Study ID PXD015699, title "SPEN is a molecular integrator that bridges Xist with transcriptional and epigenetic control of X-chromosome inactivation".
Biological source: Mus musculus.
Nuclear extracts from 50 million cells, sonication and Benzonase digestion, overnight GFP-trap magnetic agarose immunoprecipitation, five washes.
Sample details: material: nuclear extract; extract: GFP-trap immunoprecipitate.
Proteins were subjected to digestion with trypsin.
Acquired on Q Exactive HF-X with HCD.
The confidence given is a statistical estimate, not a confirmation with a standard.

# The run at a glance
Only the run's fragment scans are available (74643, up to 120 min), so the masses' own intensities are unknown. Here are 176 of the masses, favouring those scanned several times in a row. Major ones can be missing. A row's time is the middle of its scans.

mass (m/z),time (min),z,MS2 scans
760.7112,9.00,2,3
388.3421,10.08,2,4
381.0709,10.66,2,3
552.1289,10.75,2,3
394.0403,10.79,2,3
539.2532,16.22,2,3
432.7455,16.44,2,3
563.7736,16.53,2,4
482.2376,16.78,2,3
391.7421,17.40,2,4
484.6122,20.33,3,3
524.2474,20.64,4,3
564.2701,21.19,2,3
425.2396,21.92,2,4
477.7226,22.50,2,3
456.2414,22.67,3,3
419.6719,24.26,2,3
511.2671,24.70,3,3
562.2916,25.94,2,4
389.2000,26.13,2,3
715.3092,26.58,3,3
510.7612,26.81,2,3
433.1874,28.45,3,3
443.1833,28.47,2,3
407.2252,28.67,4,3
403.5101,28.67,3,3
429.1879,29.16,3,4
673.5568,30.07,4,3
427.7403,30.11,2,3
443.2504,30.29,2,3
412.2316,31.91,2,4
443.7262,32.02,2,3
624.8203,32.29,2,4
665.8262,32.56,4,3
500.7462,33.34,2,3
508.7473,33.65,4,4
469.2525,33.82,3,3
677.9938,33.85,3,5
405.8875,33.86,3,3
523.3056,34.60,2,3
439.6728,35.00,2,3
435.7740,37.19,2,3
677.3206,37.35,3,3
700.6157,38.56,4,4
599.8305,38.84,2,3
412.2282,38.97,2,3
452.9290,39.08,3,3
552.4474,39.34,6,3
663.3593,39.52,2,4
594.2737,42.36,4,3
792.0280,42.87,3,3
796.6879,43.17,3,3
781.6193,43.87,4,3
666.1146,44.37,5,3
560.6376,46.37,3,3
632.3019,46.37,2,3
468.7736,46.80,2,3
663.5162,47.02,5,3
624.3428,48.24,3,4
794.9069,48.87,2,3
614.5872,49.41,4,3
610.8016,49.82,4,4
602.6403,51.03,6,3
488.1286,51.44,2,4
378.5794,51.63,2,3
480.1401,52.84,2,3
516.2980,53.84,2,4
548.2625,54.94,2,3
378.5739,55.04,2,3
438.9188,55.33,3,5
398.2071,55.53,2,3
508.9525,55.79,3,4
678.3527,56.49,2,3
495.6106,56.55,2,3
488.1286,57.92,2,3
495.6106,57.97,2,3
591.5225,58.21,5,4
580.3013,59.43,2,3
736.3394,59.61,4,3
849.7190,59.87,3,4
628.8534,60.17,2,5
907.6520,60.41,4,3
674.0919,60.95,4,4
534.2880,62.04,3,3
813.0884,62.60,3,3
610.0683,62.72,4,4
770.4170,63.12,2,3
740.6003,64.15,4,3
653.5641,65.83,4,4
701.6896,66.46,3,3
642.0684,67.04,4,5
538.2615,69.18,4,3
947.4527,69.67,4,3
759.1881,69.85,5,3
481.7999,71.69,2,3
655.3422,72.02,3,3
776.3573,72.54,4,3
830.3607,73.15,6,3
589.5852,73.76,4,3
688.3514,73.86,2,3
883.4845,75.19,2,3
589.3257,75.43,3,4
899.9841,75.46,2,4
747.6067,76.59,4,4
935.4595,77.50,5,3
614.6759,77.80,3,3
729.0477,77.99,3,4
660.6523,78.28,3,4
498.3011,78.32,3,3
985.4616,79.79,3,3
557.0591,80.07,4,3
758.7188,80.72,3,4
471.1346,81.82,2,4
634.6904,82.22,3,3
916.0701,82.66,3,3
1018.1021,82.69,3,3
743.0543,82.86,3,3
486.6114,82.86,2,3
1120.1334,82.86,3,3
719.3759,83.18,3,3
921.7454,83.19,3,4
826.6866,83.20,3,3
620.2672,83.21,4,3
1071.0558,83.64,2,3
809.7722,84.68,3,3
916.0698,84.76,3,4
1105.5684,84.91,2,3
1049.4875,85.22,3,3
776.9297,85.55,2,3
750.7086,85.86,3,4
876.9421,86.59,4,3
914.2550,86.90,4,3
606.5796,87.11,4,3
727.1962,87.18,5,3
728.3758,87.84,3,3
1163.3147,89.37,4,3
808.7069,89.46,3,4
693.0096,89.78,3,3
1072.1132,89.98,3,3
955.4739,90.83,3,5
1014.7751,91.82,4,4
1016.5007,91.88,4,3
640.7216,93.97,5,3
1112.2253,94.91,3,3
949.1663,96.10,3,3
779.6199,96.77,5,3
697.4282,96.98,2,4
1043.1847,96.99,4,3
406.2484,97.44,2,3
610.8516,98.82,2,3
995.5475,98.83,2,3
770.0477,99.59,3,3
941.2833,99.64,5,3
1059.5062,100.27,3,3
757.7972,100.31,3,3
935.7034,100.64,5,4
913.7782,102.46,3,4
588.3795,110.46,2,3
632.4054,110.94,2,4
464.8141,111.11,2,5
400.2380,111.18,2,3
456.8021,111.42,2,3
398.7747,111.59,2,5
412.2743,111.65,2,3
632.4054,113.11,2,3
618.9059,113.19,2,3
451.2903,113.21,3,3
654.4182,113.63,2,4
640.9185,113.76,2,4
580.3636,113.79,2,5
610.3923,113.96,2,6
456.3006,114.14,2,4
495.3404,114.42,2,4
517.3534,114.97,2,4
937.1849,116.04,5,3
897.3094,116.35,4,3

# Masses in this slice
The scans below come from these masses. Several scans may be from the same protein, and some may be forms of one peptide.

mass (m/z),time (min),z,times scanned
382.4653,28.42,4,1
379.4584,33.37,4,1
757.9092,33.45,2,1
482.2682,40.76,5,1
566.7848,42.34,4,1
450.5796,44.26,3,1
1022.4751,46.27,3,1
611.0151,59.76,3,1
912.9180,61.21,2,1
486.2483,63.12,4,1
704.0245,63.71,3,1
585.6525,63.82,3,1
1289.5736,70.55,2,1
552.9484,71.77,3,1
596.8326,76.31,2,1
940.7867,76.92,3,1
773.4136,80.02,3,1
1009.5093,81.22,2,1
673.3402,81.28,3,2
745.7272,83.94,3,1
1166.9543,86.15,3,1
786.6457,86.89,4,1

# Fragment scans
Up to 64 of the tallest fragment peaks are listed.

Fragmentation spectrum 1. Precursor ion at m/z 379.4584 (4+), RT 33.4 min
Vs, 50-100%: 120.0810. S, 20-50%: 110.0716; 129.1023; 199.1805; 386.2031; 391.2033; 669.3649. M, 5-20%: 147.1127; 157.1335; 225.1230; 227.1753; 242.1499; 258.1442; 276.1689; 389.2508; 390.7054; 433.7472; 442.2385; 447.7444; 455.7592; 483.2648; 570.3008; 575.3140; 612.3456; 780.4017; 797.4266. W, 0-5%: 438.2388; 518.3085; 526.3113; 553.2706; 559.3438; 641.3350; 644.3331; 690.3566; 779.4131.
Possible sequences:
  FKEPAHALAFQQK (90%)
Fragment annotation: 110.07 [Imm-H]; 120.08 [Imm-F]; 129.10 [y1-H2O]; 147.11 [y1]; 258.14 [y2-NH3]; 276.17 [b2]; 386.20 [y3-NH3]; 391.20 [b7(2+)]; 447.74 [b8(2+)]; 483.26 [b9(2+)]

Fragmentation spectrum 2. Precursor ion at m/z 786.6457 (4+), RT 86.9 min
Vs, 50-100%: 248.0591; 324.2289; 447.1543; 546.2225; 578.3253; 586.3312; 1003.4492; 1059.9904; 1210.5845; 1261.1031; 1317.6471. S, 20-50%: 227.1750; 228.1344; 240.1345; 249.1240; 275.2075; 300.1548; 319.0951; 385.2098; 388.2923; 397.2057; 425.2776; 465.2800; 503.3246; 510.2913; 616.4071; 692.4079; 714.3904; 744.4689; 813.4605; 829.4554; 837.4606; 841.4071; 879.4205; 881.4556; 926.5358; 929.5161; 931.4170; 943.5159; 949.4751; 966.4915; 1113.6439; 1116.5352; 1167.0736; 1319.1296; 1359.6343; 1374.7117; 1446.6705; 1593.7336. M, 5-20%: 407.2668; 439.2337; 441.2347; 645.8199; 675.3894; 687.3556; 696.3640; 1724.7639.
Possible sequences:
  ADLPLLTSTLLGSHM(+15.99)FS(-18.01)CCPEGQQLDIKK (45%)
  ADLPLLTSTLLGSHMFS(-18.01)CCP(+15.99)EGQQLDIKK (20%)
  ADLPLLTSTLLGS(-18.01)HM(+15.99)FSCCPEGQQLDIKK (15%)
The site of the modification is ambiguous.
Fragment annotation, assuming the first: 227.18 [LL internal]; 275.21 [y2]; 300.15 [b3]; 324.23 [LPL internal]; 388.29 [y3]; 397.21 [b4]; 425.28 [PLLT internal]; 465.28 [y8(2+)]; 503.32 [y4]; 510.29 [b5]; 578.33 [y10(2+)]; 616.41 [y5]; 744.47 [y6]; 931.42 [y16(2+)]; 1003.45 [y18(2+)]; 1059.99 [y19(2+)]; 1116.54 [y20(2+)]; 1167.07 [y21(2+)]; 1210.58 [y22(2+)]; 1261.10 [y23(2+)]; 1317.65 [y24(2+)]; 1724.76 [y15]

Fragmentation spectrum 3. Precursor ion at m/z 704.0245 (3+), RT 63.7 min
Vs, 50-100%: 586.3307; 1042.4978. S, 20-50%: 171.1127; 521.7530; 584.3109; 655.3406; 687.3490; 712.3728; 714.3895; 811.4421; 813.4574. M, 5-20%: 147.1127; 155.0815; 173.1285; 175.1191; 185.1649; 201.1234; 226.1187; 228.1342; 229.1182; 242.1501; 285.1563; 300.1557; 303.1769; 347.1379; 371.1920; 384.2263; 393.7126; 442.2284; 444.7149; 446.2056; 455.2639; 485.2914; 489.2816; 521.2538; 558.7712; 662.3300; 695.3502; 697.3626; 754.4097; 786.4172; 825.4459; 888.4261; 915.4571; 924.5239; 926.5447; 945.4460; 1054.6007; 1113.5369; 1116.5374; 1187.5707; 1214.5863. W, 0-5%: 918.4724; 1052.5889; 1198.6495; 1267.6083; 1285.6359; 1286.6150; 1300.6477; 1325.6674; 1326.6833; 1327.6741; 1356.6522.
Possible sequences:
  AVEAAAAAVAATAPGPEMVEQR (99%)
Fragment annotation: 155.08 [PG internal]; 171.11 [b2]; 175.12 [y1]; 201.12 [VE-CO internal]; 226.12 [APG internal]; 229.12 [VE internal]; 242.15 [AAV internal]; 285.16 [AAAA internal]; 300.16 [b3]; 303.18 [y2]; 371.19 [b4]; 442.23 [b5]; 444.71 [y7(2+)]; 521.75 [y9(2+)]; 655.34 [b8]; 662.33 [y5]; 754.41 [b9]; 825.45 [b10]; 888.43 [y7]; 945.45 [y8]; 1042.50 [y9]; 1113.54 [y10]; 1214.59 [y11]; 1267.61 [y12-H2O]; 1356.65 [y13]

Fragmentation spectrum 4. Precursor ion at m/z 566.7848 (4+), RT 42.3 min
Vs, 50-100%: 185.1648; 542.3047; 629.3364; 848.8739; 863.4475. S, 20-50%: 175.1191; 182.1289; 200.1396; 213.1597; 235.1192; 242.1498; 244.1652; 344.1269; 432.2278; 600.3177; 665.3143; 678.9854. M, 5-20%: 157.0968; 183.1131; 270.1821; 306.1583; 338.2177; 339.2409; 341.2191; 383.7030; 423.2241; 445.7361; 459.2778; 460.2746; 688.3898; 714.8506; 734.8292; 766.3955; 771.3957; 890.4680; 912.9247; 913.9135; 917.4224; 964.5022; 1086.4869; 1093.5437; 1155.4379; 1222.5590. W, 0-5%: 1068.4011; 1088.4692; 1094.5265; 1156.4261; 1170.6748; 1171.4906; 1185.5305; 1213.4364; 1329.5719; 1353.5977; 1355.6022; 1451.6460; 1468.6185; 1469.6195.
Possible sequences:
  VLQVKPMDMEETPHSPQAAR (99%)
Fragment annotation: 175.12 [y1]; 185.16 [a2]; 213.16 [b2]; 235.12 [PH internal]; 242.15 [LQ internal]; 341.22 [b3]; 344.13 [PMD internal]; 383.70 [y7(2+)]; 423.22 [y8-H2O(2+)]; 432.23 [y8(2+)]; 542.30 [y5]; 629.34 [y6]; 734.83 [y13(2+)]; 766.40 [y7]; 848.87 [y15(2+)]; 863.45 [y8]; 912.92 [y16(2+)]; 964.50 [y9]; 1093.54 [y10]

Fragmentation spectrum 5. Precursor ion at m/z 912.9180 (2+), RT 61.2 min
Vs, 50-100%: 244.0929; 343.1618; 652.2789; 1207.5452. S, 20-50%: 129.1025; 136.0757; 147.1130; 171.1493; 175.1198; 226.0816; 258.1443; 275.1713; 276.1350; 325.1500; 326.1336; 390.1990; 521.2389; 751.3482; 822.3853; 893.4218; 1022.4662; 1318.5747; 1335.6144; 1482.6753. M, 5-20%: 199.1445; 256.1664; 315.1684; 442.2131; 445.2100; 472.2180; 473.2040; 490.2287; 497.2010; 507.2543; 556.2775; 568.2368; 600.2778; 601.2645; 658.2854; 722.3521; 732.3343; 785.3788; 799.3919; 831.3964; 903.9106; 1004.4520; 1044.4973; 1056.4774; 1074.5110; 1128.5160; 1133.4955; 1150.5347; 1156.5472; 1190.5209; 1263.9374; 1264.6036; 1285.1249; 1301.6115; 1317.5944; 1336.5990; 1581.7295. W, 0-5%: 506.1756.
Possible sequences:
  QDVFQGQEAAVMMDQK (99%)
Fragment annotation: 129.10 [y1-H2O]; 147.11 [y1]; 226.08 [b2-H2O]; 244.09 [b2]; 258.14 [y2-NH3]; 275.17 [y2]; 276.14 [FQ internal]; 315.17 [a3]; 325.15 [b3-H2O]; 326.13 [b3-NH3]; 343.16 [b3]; 390.20 [y3]; 472.22 [b4-H2O]; 473.20 [b4-NH3]; 490.23 [b4]; 506.18 [MMDQ internal]; 521.24 [y4]; 600.28 [b5-H2O]; 601.26 [b5-NH3]; 652.28 [y5]; 658.29 [b6-NH3]; 751.35 [y6]; 822.39 [y7]; 893.42 [y8]; 903.91 [parent-H2O(2+)]; 1004.45 [y9-H2O]; 1022.47 [y9]; 1056.48 [b10-H2O]; 1133.50 [y10-NH3]; 1190.52 [y11-NH3]; 1207.55 [y11]; 1317.59 [y12-H2O]; 1318.57 [y12-NH3]; 1335.61 [y12]; 1482.68 [y13]; 1581.73 [y14]

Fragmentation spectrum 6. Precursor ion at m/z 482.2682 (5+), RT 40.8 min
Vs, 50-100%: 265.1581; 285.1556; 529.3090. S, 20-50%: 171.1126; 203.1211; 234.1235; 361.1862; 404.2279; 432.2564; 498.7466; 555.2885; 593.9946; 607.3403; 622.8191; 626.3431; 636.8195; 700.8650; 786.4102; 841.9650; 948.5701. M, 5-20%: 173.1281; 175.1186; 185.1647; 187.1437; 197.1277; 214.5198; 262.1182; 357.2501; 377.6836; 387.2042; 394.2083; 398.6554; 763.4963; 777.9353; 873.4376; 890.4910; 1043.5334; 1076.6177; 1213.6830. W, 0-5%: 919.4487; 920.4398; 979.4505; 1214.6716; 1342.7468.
Possible sequences:
  AVNFVPPGANVQHQGQHLRPLK (99%)
Fragment annotation: 171.11 [b2]; 285.16 [b3]; 357.25 [y3]; 361.19 [VNF internal]; 593.99 [y16(3+)]; 607.34 [y10(2+)]; 626.34 [y17(3+)]; 763.50 [y6]; 777.94 [y13(2+)]; 841.97 [y15(2+)]; 890.49 [y16(2+)]; 948.57 [y8]; 1076.62 [y9]; 1213.68 [y10]

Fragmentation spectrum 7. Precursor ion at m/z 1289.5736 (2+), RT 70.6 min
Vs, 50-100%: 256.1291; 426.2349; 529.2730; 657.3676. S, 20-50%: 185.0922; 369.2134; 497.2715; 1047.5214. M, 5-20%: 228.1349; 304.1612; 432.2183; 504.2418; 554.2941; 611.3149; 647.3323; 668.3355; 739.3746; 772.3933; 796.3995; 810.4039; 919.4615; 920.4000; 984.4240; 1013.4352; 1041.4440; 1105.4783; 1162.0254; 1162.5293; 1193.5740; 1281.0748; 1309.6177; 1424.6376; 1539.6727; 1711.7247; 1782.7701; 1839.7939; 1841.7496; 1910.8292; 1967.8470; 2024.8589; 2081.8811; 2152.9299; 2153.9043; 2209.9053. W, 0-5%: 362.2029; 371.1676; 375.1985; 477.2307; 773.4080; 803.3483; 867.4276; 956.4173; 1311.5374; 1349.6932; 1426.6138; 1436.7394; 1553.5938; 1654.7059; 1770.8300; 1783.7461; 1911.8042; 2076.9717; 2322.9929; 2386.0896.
Possible sequences:
  (+42.01)-AAALGAGGGAGAGDDDFDQFDKPGAER (99%)
Fragment annotation: 185.09 [b2]; 228.13 [a3]; 256.13 [b3]; 304.16 [y2]; 369.21 [b4]; 375.20 [y3]; 426.23 [b5]; 432.22 [y4]; 497.27 [b6]; 529.27 [y5]; 554.29 [b7]; 611.31 [b8]; 657.37 [y6]; 668.34 [b9]; 739.37 [b10]; 772.39 [y7]; 796.40 [b11]; 867.43 [b12]; 919.46 [y8]; 920.40 [y17(2+)]; 984.42 [y19(2+)]; 1041.44 [y21(2+)]; 1047.52 [y9]; 1105.48 [y23(2+)]; 1162.03 [y24(2+)]; 1162.53 [y24(2+) iso1]; 1281.07 [parent-NH3(2+)]; 1309.62 [y11]; 1424.64 [y12]; 1539.67 [y13]; 1654.71 [y14]; 1711.72 [y15]; 1782.77 [y16]; 1839.79 [y17]; 1910.83 [y18]; 1967.85 [y19]; 2024.86 [y20]; 2081.88 [y21]; 2152.93 [y22]

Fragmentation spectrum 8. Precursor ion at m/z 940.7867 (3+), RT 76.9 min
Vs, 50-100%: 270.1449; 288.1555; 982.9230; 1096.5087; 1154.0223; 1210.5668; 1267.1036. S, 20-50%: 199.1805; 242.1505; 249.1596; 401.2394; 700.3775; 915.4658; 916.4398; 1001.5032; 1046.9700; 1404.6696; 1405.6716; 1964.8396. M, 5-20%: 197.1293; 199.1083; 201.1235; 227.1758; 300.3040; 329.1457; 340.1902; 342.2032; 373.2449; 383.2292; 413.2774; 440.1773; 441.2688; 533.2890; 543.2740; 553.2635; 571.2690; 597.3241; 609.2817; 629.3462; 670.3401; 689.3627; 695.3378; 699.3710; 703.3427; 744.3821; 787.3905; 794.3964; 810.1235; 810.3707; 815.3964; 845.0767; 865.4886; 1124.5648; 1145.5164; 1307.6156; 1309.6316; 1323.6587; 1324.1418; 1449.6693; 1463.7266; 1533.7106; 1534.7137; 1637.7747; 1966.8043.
Possible sequences:
  SSILLDVKPWDDE(-18.01)TDM(+15.99)TKLEECVR (10%)
  SSILLDVKPWD(-18.01)DETDM(+15.99)TKLEECVR (5%)
  SSILLDVKPWDD(-18.01)ETDM(+15.99)TKLEECVR (5%)
  SSILLDVKPWDDETD(-18.01)M(+15.99)TKLEECVR (5%)
The site of the modification is ambiguous.
Fragment annotation, assuming the first: 199.18 [IL-CO internal]; 201.12 [SI internal]; 227.18 [IL internal]; 270.14 [b3-H2O]; 288.16 [b3]; 342.20 [LLD internal]; 373.24 [a4]; 383.23 [b4-H2O]; 401.24 [b4]; 441.27 [LLDV internal]; 629.35 [b6]; 845.08 [y21(3+)]; 982.92 [y16(2+)]; 1046.97 [y17(2+)]; 1096.51 [y18(2+)]; 1145.52 [y19-NH3(2+)]; 1154.02 [y19(2+)]; 1210.57 [y20(2+)]; 1267.10 [y21(2+)]; 1323.66 [y22(2+)]; 1463.73 [b13-NH3]; 1964.84 [y16]

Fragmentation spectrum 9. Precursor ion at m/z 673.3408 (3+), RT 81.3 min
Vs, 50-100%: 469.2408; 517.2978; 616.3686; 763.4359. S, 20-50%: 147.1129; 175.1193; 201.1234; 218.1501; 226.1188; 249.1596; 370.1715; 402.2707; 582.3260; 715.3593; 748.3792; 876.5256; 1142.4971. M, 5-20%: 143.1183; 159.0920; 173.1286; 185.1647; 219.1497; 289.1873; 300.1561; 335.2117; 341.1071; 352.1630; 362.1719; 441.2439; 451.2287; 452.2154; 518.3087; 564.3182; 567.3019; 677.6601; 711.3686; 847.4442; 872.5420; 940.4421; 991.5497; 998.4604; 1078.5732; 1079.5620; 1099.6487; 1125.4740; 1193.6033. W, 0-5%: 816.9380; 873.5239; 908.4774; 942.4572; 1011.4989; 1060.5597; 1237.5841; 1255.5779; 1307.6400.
Possible sequences:
  SGPQVIENDSDLFVDLAAK (99%)
Fragment annotation: 147.11 [y1]; 201.12 [y2-NH3]; 218.15 [y2]; 226.12 [PQ internal]; 289.19 [y3]; 300.16 [DLA internal]; 352.16 [b4-H2O]; 362.17 [FVD internal]; 370.17 [b4]; 402.27 [y4]; 441.24 [a5]; 451.23 [b5-H2O]; 452.22 [b5-NH3]; 469.24 [b5]; 517.30 [y5]; 564.32 [b6-H2O]; 582.33 [b6]; 616.37 [y6]; 711.37 [b7]; 763.44 [y7]; 876.53 [y8]; 940.44 [b9]; 991.55 [y9]; 1060.56 [y10-H2O]; 1078.57 [y10]; 1125.47 [b11-NH3]; 1142.50 [b11]; 1193.60 [y11]; 1237.58 [b12-H2O]; 1255.58 [b12]; 1307.64 [y12]

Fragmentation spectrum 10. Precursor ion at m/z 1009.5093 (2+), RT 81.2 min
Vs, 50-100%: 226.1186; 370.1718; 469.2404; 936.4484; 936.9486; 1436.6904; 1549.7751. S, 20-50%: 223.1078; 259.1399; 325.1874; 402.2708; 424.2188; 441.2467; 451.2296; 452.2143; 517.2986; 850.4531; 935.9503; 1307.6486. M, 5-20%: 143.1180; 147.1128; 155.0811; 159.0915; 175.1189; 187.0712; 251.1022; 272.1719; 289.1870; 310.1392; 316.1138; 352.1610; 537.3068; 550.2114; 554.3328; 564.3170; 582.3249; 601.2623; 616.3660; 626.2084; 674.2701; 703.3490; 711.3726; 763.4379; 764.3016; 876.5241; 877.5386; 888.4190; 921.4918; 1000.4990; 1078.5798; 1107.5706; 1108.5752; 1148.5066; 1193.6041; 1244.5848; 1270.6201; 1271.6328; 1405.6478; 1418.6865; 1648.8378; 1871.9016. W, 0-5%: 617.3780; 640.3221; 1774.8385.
Same neutral mass as scan 9, in a different charge state and at about the same time. Shared peaks include that scan's y4, y5, y6, y7, y8, y10, y11 and y12.
Possible sequences:
  SGPQVIENDSDLFVDLAAK (99%)
Fragment annotation: 147.11 [y1]; 155.08 [GP internal]; 226.12 [PQ internal]; 289.19 [y3]; 325.19 [PQV internal]; 352.16 [b4-H2O]; 370.17 [b4]; 402.27 [y4]; 441.25 [a5]; 451.23 [b5-H2O]; 452.21 [b5-NH3]; 469.24 [b5]; 517.30 [y5]; 554.33 [a6]; 564.32 [b6-H2O]; 582.32 [b6]; 616.37 [y6]; 711.37 [b7]; 763.44 [y7]; 876.52 [y8]; 1000.50 [parent-H2O(2+)]; 1078.58 [y10]; 1193.60 [y11]; 1307.65 [y12]; 1418.69 [y13-H2O]; 1436.69 [y13]; 1549.78 [y14]; 1648.84 [y15]; 1871.90 [b18]
Probable second peptide in the scan: SYEDMIGEEVPPDQYYWAPLAQHER (3+, m/z 1008.46): 175.12 [y1]; 251.10 [b2]; 626.21 [b5]; 850.45 [y7]; 921.49 [y8]; 1107.57 [y9]

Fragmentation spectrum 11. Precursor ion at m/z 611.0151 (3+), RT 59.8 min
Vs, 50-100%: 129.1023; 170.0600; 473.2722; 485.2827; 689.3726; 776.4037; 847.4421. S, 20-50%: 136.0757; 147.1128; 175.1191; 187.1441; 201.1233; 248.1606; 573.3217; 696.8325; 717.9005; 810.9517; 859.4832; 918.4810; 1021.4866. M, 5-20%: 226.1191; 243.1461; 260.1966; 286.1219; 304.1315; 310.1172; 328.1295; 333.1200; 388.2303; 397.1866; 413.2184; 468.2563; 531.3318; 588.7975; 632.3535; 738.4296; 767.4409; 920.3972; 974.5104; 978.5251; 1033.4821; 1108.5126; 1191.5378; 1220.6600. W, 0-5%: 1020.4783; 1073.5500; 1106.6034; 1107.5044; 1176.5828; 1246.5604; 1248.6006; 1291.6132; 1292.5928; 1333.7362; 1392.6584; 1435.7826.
Possible sequences:
  IPSVTLNKDSQFQIIK (99%)
Fragment annotation: 129.10 [y1-H2O]; 147.11 [y1]; 187.14 [y3(2+)]; 260.20 [y2]; 573.32 [y15(3+)]; 717.90 [y12(2+)]; 767.44 [y13(2+)]; 810.95 [y14(2+)]; 859.48 [y15(2+)]; 978.53 [y8]; 1220.66 [y10]; 1333.74 [y11]

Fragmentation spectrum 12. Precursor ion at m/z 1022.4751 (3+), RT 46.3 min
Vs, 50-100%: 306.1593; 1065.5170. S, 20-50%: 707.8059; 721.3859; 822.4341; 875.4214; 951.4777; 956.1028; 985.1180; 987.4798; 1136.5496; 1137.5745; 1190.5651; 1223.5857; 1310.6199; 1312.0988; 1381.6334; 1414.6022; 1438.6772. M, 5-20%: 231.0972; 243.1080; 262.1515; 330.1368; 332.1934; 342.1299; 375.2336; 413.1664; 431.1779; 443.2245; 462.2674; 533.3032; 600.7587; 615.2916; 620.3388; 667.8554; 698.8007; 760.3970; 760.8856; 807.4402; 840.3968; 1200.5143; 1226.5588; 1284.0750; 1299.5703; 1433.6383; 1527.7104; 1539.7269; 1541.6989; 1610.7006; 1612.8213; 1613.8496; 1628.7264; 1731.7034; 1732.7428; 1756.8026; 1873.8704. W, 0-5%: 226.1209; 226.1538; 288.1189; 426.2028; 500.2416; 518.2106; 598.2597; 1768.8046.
Possible sequences:
  LSGGQGGESDGFSHTEGQPQRLPQPPDMR (90%)
Fragment annotation: 243.11 [GGQ internal]; 288.12 [TEG internal]; 306.16 [y2]; 426.20 [b5-NH3]; 443.22 [b5]; 500.24 [b6]; 598.26 [y5-NH3]; 615.29 [y5]; 667.86 [y11(2+)]; 760.40 [y13(2+)]; 840.40 [y7]; 875.42 [y15(2+)]; 987.48 [y17(2+)]; 1190.57 [y21(2+)]; 1312.10 [y24(2+)]; 1731.70 [b18]

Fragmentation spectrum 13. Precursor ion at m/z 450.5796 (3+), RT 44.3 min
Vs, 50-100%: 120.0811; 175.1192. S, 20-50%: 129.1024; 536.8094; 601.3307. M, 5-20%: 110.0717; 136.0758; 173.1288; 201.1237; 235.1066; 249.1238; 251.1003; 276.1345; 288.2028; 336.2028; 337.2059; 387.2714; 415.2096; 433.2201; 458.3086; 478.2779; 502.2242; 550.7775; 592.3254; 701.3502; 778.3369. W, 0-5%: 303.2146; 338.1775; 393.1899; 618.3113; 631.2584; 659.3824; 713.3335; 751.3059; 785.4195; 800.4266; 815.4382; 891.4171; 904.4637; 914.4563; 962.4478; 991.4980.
Possible sequences:
  FETREDIAVIR picked at isotope +1 (99%)
Fragment annotation: 120.08 [Imm-F]; 175.12 [y1]; 249.12 [a2]; 288.20 [y2]; 387.27 [y3]; 458.31 [y4]; 502.22 [TRED internal]; 536.81 [y9(2+)]; 592.33 [y10-H2O(2+)]; 601.33 [y10(2+)]; 778.34 [b6]; 891.42 [b7]

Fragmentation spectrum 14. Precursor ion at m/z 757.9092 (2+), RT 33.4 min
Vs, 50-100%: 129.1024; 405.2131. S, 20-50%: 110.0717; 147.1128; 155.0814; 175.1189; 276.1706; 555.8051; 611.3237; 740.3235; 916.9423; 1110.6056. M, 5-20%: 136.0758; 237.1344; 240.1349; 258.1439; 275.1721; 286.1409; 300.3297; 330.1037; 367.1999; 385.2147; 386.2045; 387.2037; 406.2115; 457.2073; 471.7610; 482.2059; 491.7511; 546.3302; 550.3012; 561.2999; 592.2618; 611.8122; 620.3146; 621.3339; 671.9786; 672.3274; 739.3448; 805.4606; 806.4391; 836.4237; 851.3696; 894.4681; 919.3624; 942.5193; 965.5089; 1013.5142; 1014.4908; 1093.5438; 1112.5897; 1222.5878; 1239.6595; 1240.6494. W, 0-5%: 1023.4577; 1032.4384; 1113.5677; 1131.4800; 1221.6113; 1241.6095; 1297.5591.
Possible sequences:
  FKEPAHALAFQQK (99%)
Fragment annotation: 110.07 [Imm-H]; 129.10 [y1-H2O]; 147.11 [y1]; 258.14 [y2-NH3]; 275.17 [y2]; 276.17 [b2]; 386.20 [y3-NH3]; 387.20 [b3-H2O]; 405.21 [b3]; 471.76 [y8(2+)]; 550.30 [y4]; 555.81 [y10(2+)]; 611.32 [y11-H2O(2+)]; 611.81 [b11-H2O(2+)]; 621.33 [y5]; 805.46 [y7]; 942.52 [y8]; 965.51 [b9]; 1110.61 [y10]; 1112.59 [b10]; 1239.66 [y11]; 1240.65 [b11]

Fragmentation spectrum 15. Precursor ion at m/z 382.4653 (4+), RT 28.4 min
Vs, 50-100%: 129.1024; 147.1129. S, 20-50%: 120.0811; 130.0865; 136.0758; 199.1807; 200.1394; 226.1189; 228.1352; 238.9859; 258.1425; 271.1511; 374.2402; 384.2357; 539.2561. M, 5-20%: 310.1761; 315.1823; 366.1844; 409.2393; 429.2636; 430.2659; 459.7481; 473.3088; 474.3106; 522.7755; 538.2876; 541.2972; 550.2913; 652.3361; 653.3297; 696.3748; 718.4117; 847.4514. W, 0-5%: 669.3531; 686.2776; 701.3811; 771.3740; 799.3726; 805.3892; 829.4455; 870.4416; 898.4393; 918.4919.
Possible sequences:
  NRLVDADNRNLVK (99%)
Fragment annotation: 129.10 [y1-H2O]; 130.09 [y1-NH3]; 147.11 [y1]; 271.15 [b2]; 384.24 [b3]; 473.31 [y4]; 522.78 [y9(2+)]; 652.34 [b6-NH3]; 870.44 [a8]; 898.44 [b8]

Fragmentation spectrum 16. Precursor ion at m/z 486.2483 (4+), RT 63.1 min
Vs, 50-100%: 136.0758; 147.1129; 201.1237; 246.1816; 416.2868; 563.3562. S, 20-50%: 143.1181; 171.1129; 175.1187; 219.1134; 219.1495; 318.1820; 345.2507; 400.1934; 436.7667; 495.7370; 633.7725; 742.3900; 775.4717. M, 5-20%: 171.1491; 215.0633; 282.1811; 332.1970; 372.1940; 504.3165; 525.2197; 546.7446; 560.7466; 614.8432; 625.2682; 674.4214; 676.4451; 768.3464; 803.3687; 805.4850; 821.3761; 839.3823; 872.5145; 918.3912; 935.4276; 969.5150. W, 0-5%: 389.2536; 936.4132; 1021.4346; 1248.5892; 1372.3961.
Possible sequences:
  EREKYDNMAELFAVVK (99%)
Fragment annotation: 136.08 [Imm-Y]; 143.12 [AV-CO internal]; 147.11 [y1]; 171.11 [AV internal]; 219.11 [FA internal]; 246.18 [y2]; 282.18 [y5(2+)]; 318.18 [FAV internal]; 332.20 [LFA internal]; 345.25 [y3]; 416.29 [y4]; 525.22 [b8-NH3(2+)]; 560.75 [b9-NH3(2+)]; 563.36 [y5]; 625.27 [b10-NH3(2+)]; 633.77 [b10(2+)]; 676.45 [y6]; 803.37 [b6-H2O]; 805.49 [y7]; 821.38 [b6]; 918.39 [b7-NH3]; 935.43 [b7]

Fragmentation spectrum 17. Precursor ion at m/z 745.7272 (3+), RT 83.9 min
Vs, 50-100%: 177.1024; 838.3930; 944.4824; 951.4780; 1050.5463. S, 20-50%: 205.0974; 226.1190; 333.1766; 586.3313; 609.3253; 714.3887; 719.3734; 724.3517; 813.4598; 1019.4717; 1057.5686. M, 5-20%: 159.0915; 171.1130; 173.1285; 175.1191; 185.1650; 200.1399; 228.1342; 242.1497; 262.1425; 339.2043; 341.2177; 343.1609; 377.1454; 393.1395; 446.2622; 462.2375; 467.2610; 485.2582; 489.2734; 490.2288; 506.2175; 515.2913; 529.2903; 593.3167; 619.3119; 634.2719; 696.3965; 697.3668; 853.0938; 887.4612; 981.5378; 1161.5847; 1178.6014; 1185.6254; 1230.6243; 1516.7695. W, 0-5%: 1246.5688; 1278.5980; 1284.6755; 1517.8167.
Possible sequences:
  GFGDLKTPAGLQVLNDYLADK (99%)
Fragment annotation: 171.11 [GL internal]; 177.10 [a2]; 200.14 [QV-CO internal]; 205.10 [b2]; 226.12 [PAG internal]; 228.13 [QV internal]; 242.15 [LQ internal]; 262.14 [y2]; 333.18 [y3]; 339.20 [PAGL internal]; 341.22 [LQV internal]; 343.16 [LND internal]; 377.15 [b4]; 393.14 [NDY internal]; 446.26 [y4]; 462.24 [a5]; 467.26 [PAGLQ internal]; 490.23 [b5]; 529.29 [b11(2+)]; 593.32 [b12(2+)]; 609.33 [y5]; 719.37 [b7]; 724.35 [y6]; 838.39 [y7]; 887.46 [b9]; 944.48 [b10]; 951.48 [y8]; 1050.55 [y9]; 1057.57 [b11]; 1161.58 [y10-NH3]; 1178.60 [y10]; 1185.63 [b12]

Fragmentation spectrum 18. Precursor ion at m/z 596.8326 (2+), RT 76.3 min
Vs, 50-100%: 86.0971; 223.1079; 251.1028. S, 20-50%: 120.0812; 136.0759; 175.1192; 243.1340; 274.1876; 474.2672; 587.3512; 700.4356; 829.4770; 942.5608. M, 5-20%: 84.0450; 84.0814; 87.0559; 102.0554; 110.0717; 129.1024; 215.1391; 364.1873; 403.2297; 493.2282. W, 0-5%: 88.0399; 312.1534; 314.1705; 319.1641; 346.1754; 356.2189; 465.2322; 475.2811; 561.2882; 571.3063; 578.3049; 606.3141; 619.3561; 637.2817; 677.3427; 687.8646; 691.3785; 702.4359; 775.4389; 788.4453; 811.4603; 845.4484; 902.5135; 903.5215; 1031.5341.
Possible sequences:
  SYLEILAEVR (99%)
Fragment annotation: 84.05 [Imm-E-H2O]; 86.10 [Imm-L/I]; 102.06 [Imm-E]; 136.08 [Imm-Y]; 175.12 [y1]; 215.14 [LE-CO internal]; 223.11 [a2]; 243.13 [LE internal]; 251.10 [b2]; 274.19 [y2]; 314.17 [LAE internal]; 346.18 [b3-H2O]; 356.22 [LEI internal]; 364.19 [b3]; 403.23 [y3]; 465.23 [a4]; 474.27 [y4]; 493.23 [b4]; 587.35 [y5]; 606.31 [b5]; 700.44 [y6]; 811.46 [y7-H2O]; 829.48 [y7]; 942.56 [y8]

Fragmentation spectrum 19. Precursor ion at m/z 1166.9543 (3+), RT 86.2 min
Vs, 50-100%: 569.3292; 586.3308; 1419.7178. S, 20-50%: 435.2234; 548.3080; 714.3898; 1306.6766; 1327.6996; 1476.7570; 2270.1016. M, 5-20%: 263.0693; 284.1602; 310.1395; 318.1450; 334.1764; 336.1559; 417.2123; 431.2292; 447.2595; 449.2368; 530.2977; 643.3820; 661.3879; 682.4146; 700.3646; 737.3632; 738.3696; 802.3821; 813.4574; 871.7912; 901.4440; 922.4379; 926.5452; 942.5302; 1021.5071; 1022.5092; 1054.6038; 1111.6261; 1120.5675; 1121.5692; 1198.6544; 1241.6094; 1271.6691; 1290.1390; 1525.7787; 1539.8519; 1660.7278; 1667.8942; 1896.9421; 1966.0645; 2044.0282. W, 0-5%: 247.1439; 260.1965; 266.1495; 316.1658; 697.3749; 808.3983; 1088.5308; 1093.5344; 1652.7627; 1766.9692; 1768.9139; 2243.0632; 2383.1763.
Possible sequences:
  ITSFVIPEPSLTSQTVQEVSREQPYLPPDIK (90%)
Fragment annotation: 247.14 [FV internal]; 260.20 [y2]; 284.16 [b3-H2O]; 310.14 [PPD internal]; 316.17 [SFV-H2O internal]; 318.15 [TSF-H2O internal]; 334.18 [SFV internal]; 336.16 [TSF internal]; 431.23 [b4-H2O]; 435.22 [TSFV internal]; 447.26 [SFVI internal]; 449.24 [b4]; 530.30 [b5-H2O]; 548.31 [b5]; 569.33 [y5]; 643.38 [b6-H2O]; 661.39 [b6]; 682.41 [y6]; 942.53 [y8]; 1306.68 [y23(2+)]; 1327.70 [b24(2+)]; 1419.72 [y25(2+)]; 1525.78 [y27(2+)]; 1667.89 [b30-H2O(2+)]

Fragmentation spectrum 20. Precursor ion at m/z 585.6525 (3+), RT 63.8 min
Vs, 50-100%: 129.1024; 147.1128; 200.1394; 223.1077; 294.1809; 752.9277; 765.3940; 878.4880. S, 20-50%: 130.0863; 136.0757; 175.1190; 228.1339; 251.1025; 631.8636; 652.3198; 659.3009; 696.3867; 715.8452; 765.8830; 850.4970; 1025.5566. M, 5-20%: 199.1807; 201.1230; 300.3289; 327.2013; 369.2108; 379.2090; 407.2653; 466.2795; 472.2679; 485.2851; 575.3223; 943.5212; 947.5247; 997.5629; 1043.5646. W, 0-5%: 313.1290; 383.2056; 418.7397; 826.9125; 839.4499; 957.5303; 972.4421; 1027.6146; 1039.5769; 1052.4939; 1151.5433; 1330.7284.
Possible sequences:
  SYLEILAEVRDYKR (99%)
Fragment annotation: 136.08 [Imm-Y]; 175.12 [y1]; 223.11 [a2]; 251.10 [b2]; 418.74 [y6(2+)]; 466.28 [y3]; 575.32 [y9(2+)]; 631.86 [y10(2+)]; 696.39 [y11(2+)]; 752.93 [y12(2+)]

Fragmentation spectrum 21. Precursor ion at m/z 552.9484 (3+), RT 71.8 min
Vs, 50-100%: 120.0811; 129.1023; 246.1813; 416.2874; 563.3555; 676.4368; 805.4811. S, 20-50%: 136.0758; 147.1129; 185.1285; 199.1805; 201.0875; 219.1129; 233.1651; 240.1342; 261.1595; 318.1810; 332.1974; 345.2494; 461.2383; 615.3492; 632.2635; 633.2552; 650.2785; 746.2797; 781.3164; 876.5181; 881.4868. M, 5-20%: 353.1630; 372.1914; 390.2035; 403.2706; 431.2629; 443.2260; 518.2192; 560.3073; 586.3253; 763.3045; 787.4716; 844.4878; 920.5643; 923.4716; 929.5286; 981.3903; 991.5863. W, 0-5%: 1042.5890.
Compared with scan 16, the neutral mass is about 285.14 Da lighter. Shared peaks include that scan's y1, y2, y3, y4, y5, y6 and y7. Moved by the same mass: scan 16's b7 to 650.28 (b5 here).
Possible sequences:
  EKYDNMAELFAVVK (99%)
Fragment annotation: 120.08 [Imm-F]; 129.10 [y1-H2O]; 136.08 [Imm-Y]; 147.11 [y1]; 201.09 [AE internal]; 219.11 [FA internal]; 233.17 [LF-CO internal]; 240.13 [b2-H2O]; 246.18 [y2]; 261.16 [LF internal]; 318.18 [FAV internal]; 332.20 [LFA internal]; 345.25 [y3]; 372.19 [ELF-H2O internal]; 390.20 [ELF internal]; 416.29 [y4]; 431.26 [LFAV internal]; 461.24 [AELF internal]; 518.22 [b4-H2O]; 563.36 [y5]; 632.26 [b5-H2O]; 633.26 [b5-NH3]; 650.28 [b5]; 676.44 [y6]; 763.30 [b6-H2O]; 781.32 [b6]; 787.47 [y7-H2O]; 805.48 [y7]; 876.52 [y8]; 981.39 [b8]

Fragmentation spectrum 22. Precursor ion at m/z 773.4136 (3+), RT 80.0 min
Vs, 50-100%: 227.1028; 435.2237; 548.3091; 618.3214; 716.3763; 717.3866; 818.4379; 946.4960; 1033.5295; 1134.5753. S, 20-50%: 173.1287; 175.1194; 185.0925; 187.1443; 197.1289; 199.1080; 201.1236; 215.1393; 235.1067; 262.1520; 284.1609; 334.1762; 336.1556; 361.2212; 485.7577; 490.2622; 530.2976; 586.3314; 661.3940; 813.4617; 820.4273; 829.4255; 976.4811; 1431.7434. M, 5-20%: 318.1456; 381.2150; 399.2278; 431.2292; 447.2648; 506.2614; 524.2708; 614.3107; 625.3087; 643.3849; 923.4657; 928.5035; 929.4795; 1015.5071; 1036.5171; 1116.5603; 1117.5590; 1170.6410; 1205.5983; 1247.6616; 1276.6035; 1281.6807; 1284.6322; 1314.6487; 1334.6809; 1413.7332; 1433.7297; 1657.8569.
Compared with scan 19, this peptide measures about 1180.62 Da lighter. Shared peaks include scan 19's b5 and b6. Shifted by that mass, divided by the ion's charge: scan 19's y23(2+) to 716.38 (y13(2+) here), y25(2+) to 829.43 (y15(2+) here).
Possible sequences:
  ITSFVIPEPSLTSQTVQEVSR (99%)
Fragment annotation: 173.13 [SL-CO internal]; 175.12 [y1]; 185.09 [PS internal]; 187.14 [a2]; 197.13 [b2-H2O]; 199.11 [PE-CO internal]; 201.12 [SL internal]; 215.14 [b2]; 227.10 [PE internal]; 235.11 [SF internal]; 262.15 [y2]; 284.16 [b3-H2O]; 318.15 [TSF-H2O internal]; 334.18 [SFV internal]; 336.16 [TSF internal]; 361.22 [y3]; 399.23 [PSLT internal]; 431.23 [b4-H2O]; 435.22 [TSFV internal]; 490.26 [y4]; 524.27 [PEPSL internal]; 530.30 [b5-H2O]; 548.31 [b5]; 614.31 [PSLTSQ internal]; 618.32 [y5]; 643.38 [b6-H2O]; 661.39 [b6]; 716.38 [y13(2+)]; 717.39 [y6]; 818.44 [y7]; 829.43 [y15(2+)]; 946.50 [y8]; 1033.53 [y9]; 1116.56 [y10-H2O]; 1117.56 [y10-NH3]; 1134.58 [y10]; 1247.66 [y11]; 1334.68 [y12]; 1413.73 [y13-H2O]; 1431.74 [y13]

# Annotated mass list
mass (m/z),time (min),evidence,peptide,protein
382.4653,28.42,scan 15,NRLVDADNRNLVK,Eif2d
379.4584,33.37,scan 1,FKEPAHALAFQQK,Rbm33
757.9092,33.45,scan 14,FKEPAHALAFQQK,Rbm33
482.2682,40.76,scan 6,AVNFVPPGANVQHQGQHLRPLK,Rbm33
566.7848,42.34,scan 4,VLQVKPMDMEETPHSPQAAR,Rbm33
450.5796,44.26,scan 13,FETREDIAVIR picked at isotope +1,Ercc2
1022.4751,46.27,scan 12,LSGGQGGESDGFSHTEGQPQRLPQPPDMR,Rbm33
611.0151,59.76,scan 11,IPSVTLNKDSQFQIIK,Snrnp48
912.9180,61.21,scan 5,QDVFQGQEAAVMMDQK,Ncoa3
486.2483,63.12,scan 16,EREKYDNMAELFAVVK,Vps28
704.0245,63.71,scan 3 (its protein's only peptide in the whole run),AVEAAAAAVAATAPGPEMVEQR,Kmt5a (rests on one peptide)
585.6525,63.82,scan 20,SYLEILAEVRDYKR,Snrnp48
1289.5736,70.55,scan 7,(+42.01)-AAALGAGGGAGAGDDDFDQFDKPGAER,Rbm33
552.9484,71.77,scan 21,EKYDNMAELFAVVK,Vps28
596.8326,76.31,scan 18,SYLEILAEVR,Snrnp48
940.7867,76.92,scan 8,SSILLDVKPWDDE(-18.01)TDM(+15.99)TKLEECVR (only a guess),"Eef1b, if the peptide is right"
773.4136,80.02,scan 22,ITSFVIPEPSLTSQTVQEVSR,Eif2d
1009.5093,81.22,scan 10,SGPQVIENDSDLFVDLAAK,Snrnp48
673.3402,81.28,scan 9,SGPQVIENDSDLFVDLAAK,Snrnp48
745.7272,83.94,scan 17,GFGDLKTPAGLQVLNDYLADK,Eef1b
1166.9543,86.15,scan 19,ITSFVIPEPSLTSQTVQEVSREQPYLPPDIK,Eif2d
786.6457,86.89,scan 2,ADLPLLTSTLLGSHM(+15.99)FS(-18.01)CCPEGQQLDIKK (only a guess),"Eif2d, if the peptide is right"

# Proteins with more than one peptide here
- Scans 1, 4, 6, 7, 12 and 14: 5 peptides of RNA-binding protein 33 (Rbm33, Q9CXK9). These scans cover residues 2-28, 958-979, 988-1007, 1050-1078 and 1201-1213 of its 1231 residues.
- Scans 9, 10, 11, 18 and 20: 4 peptides of U11/U12 small nuclear ribonucleoprotein 48 kDa protein (Snrnp48, Q9D361). These scans cover residues 105-120, 177-195 and 207-220 of its 337 residues.
- Scans 15, 19 and 22: 3 peptides of Eukaryotic translation initiation factor 2D (Eif2d, Q61211). These scans cover residues 339-369 and 409-421 of its 570 residues. Scan 2 may belong here too.
- Scans 16 and 21: 2 peptides of Vacuolar protein sorting-associated protein 28 homolog (Vps28, Q9D1C8). These scans cover residues 32-47 of its 221 residues.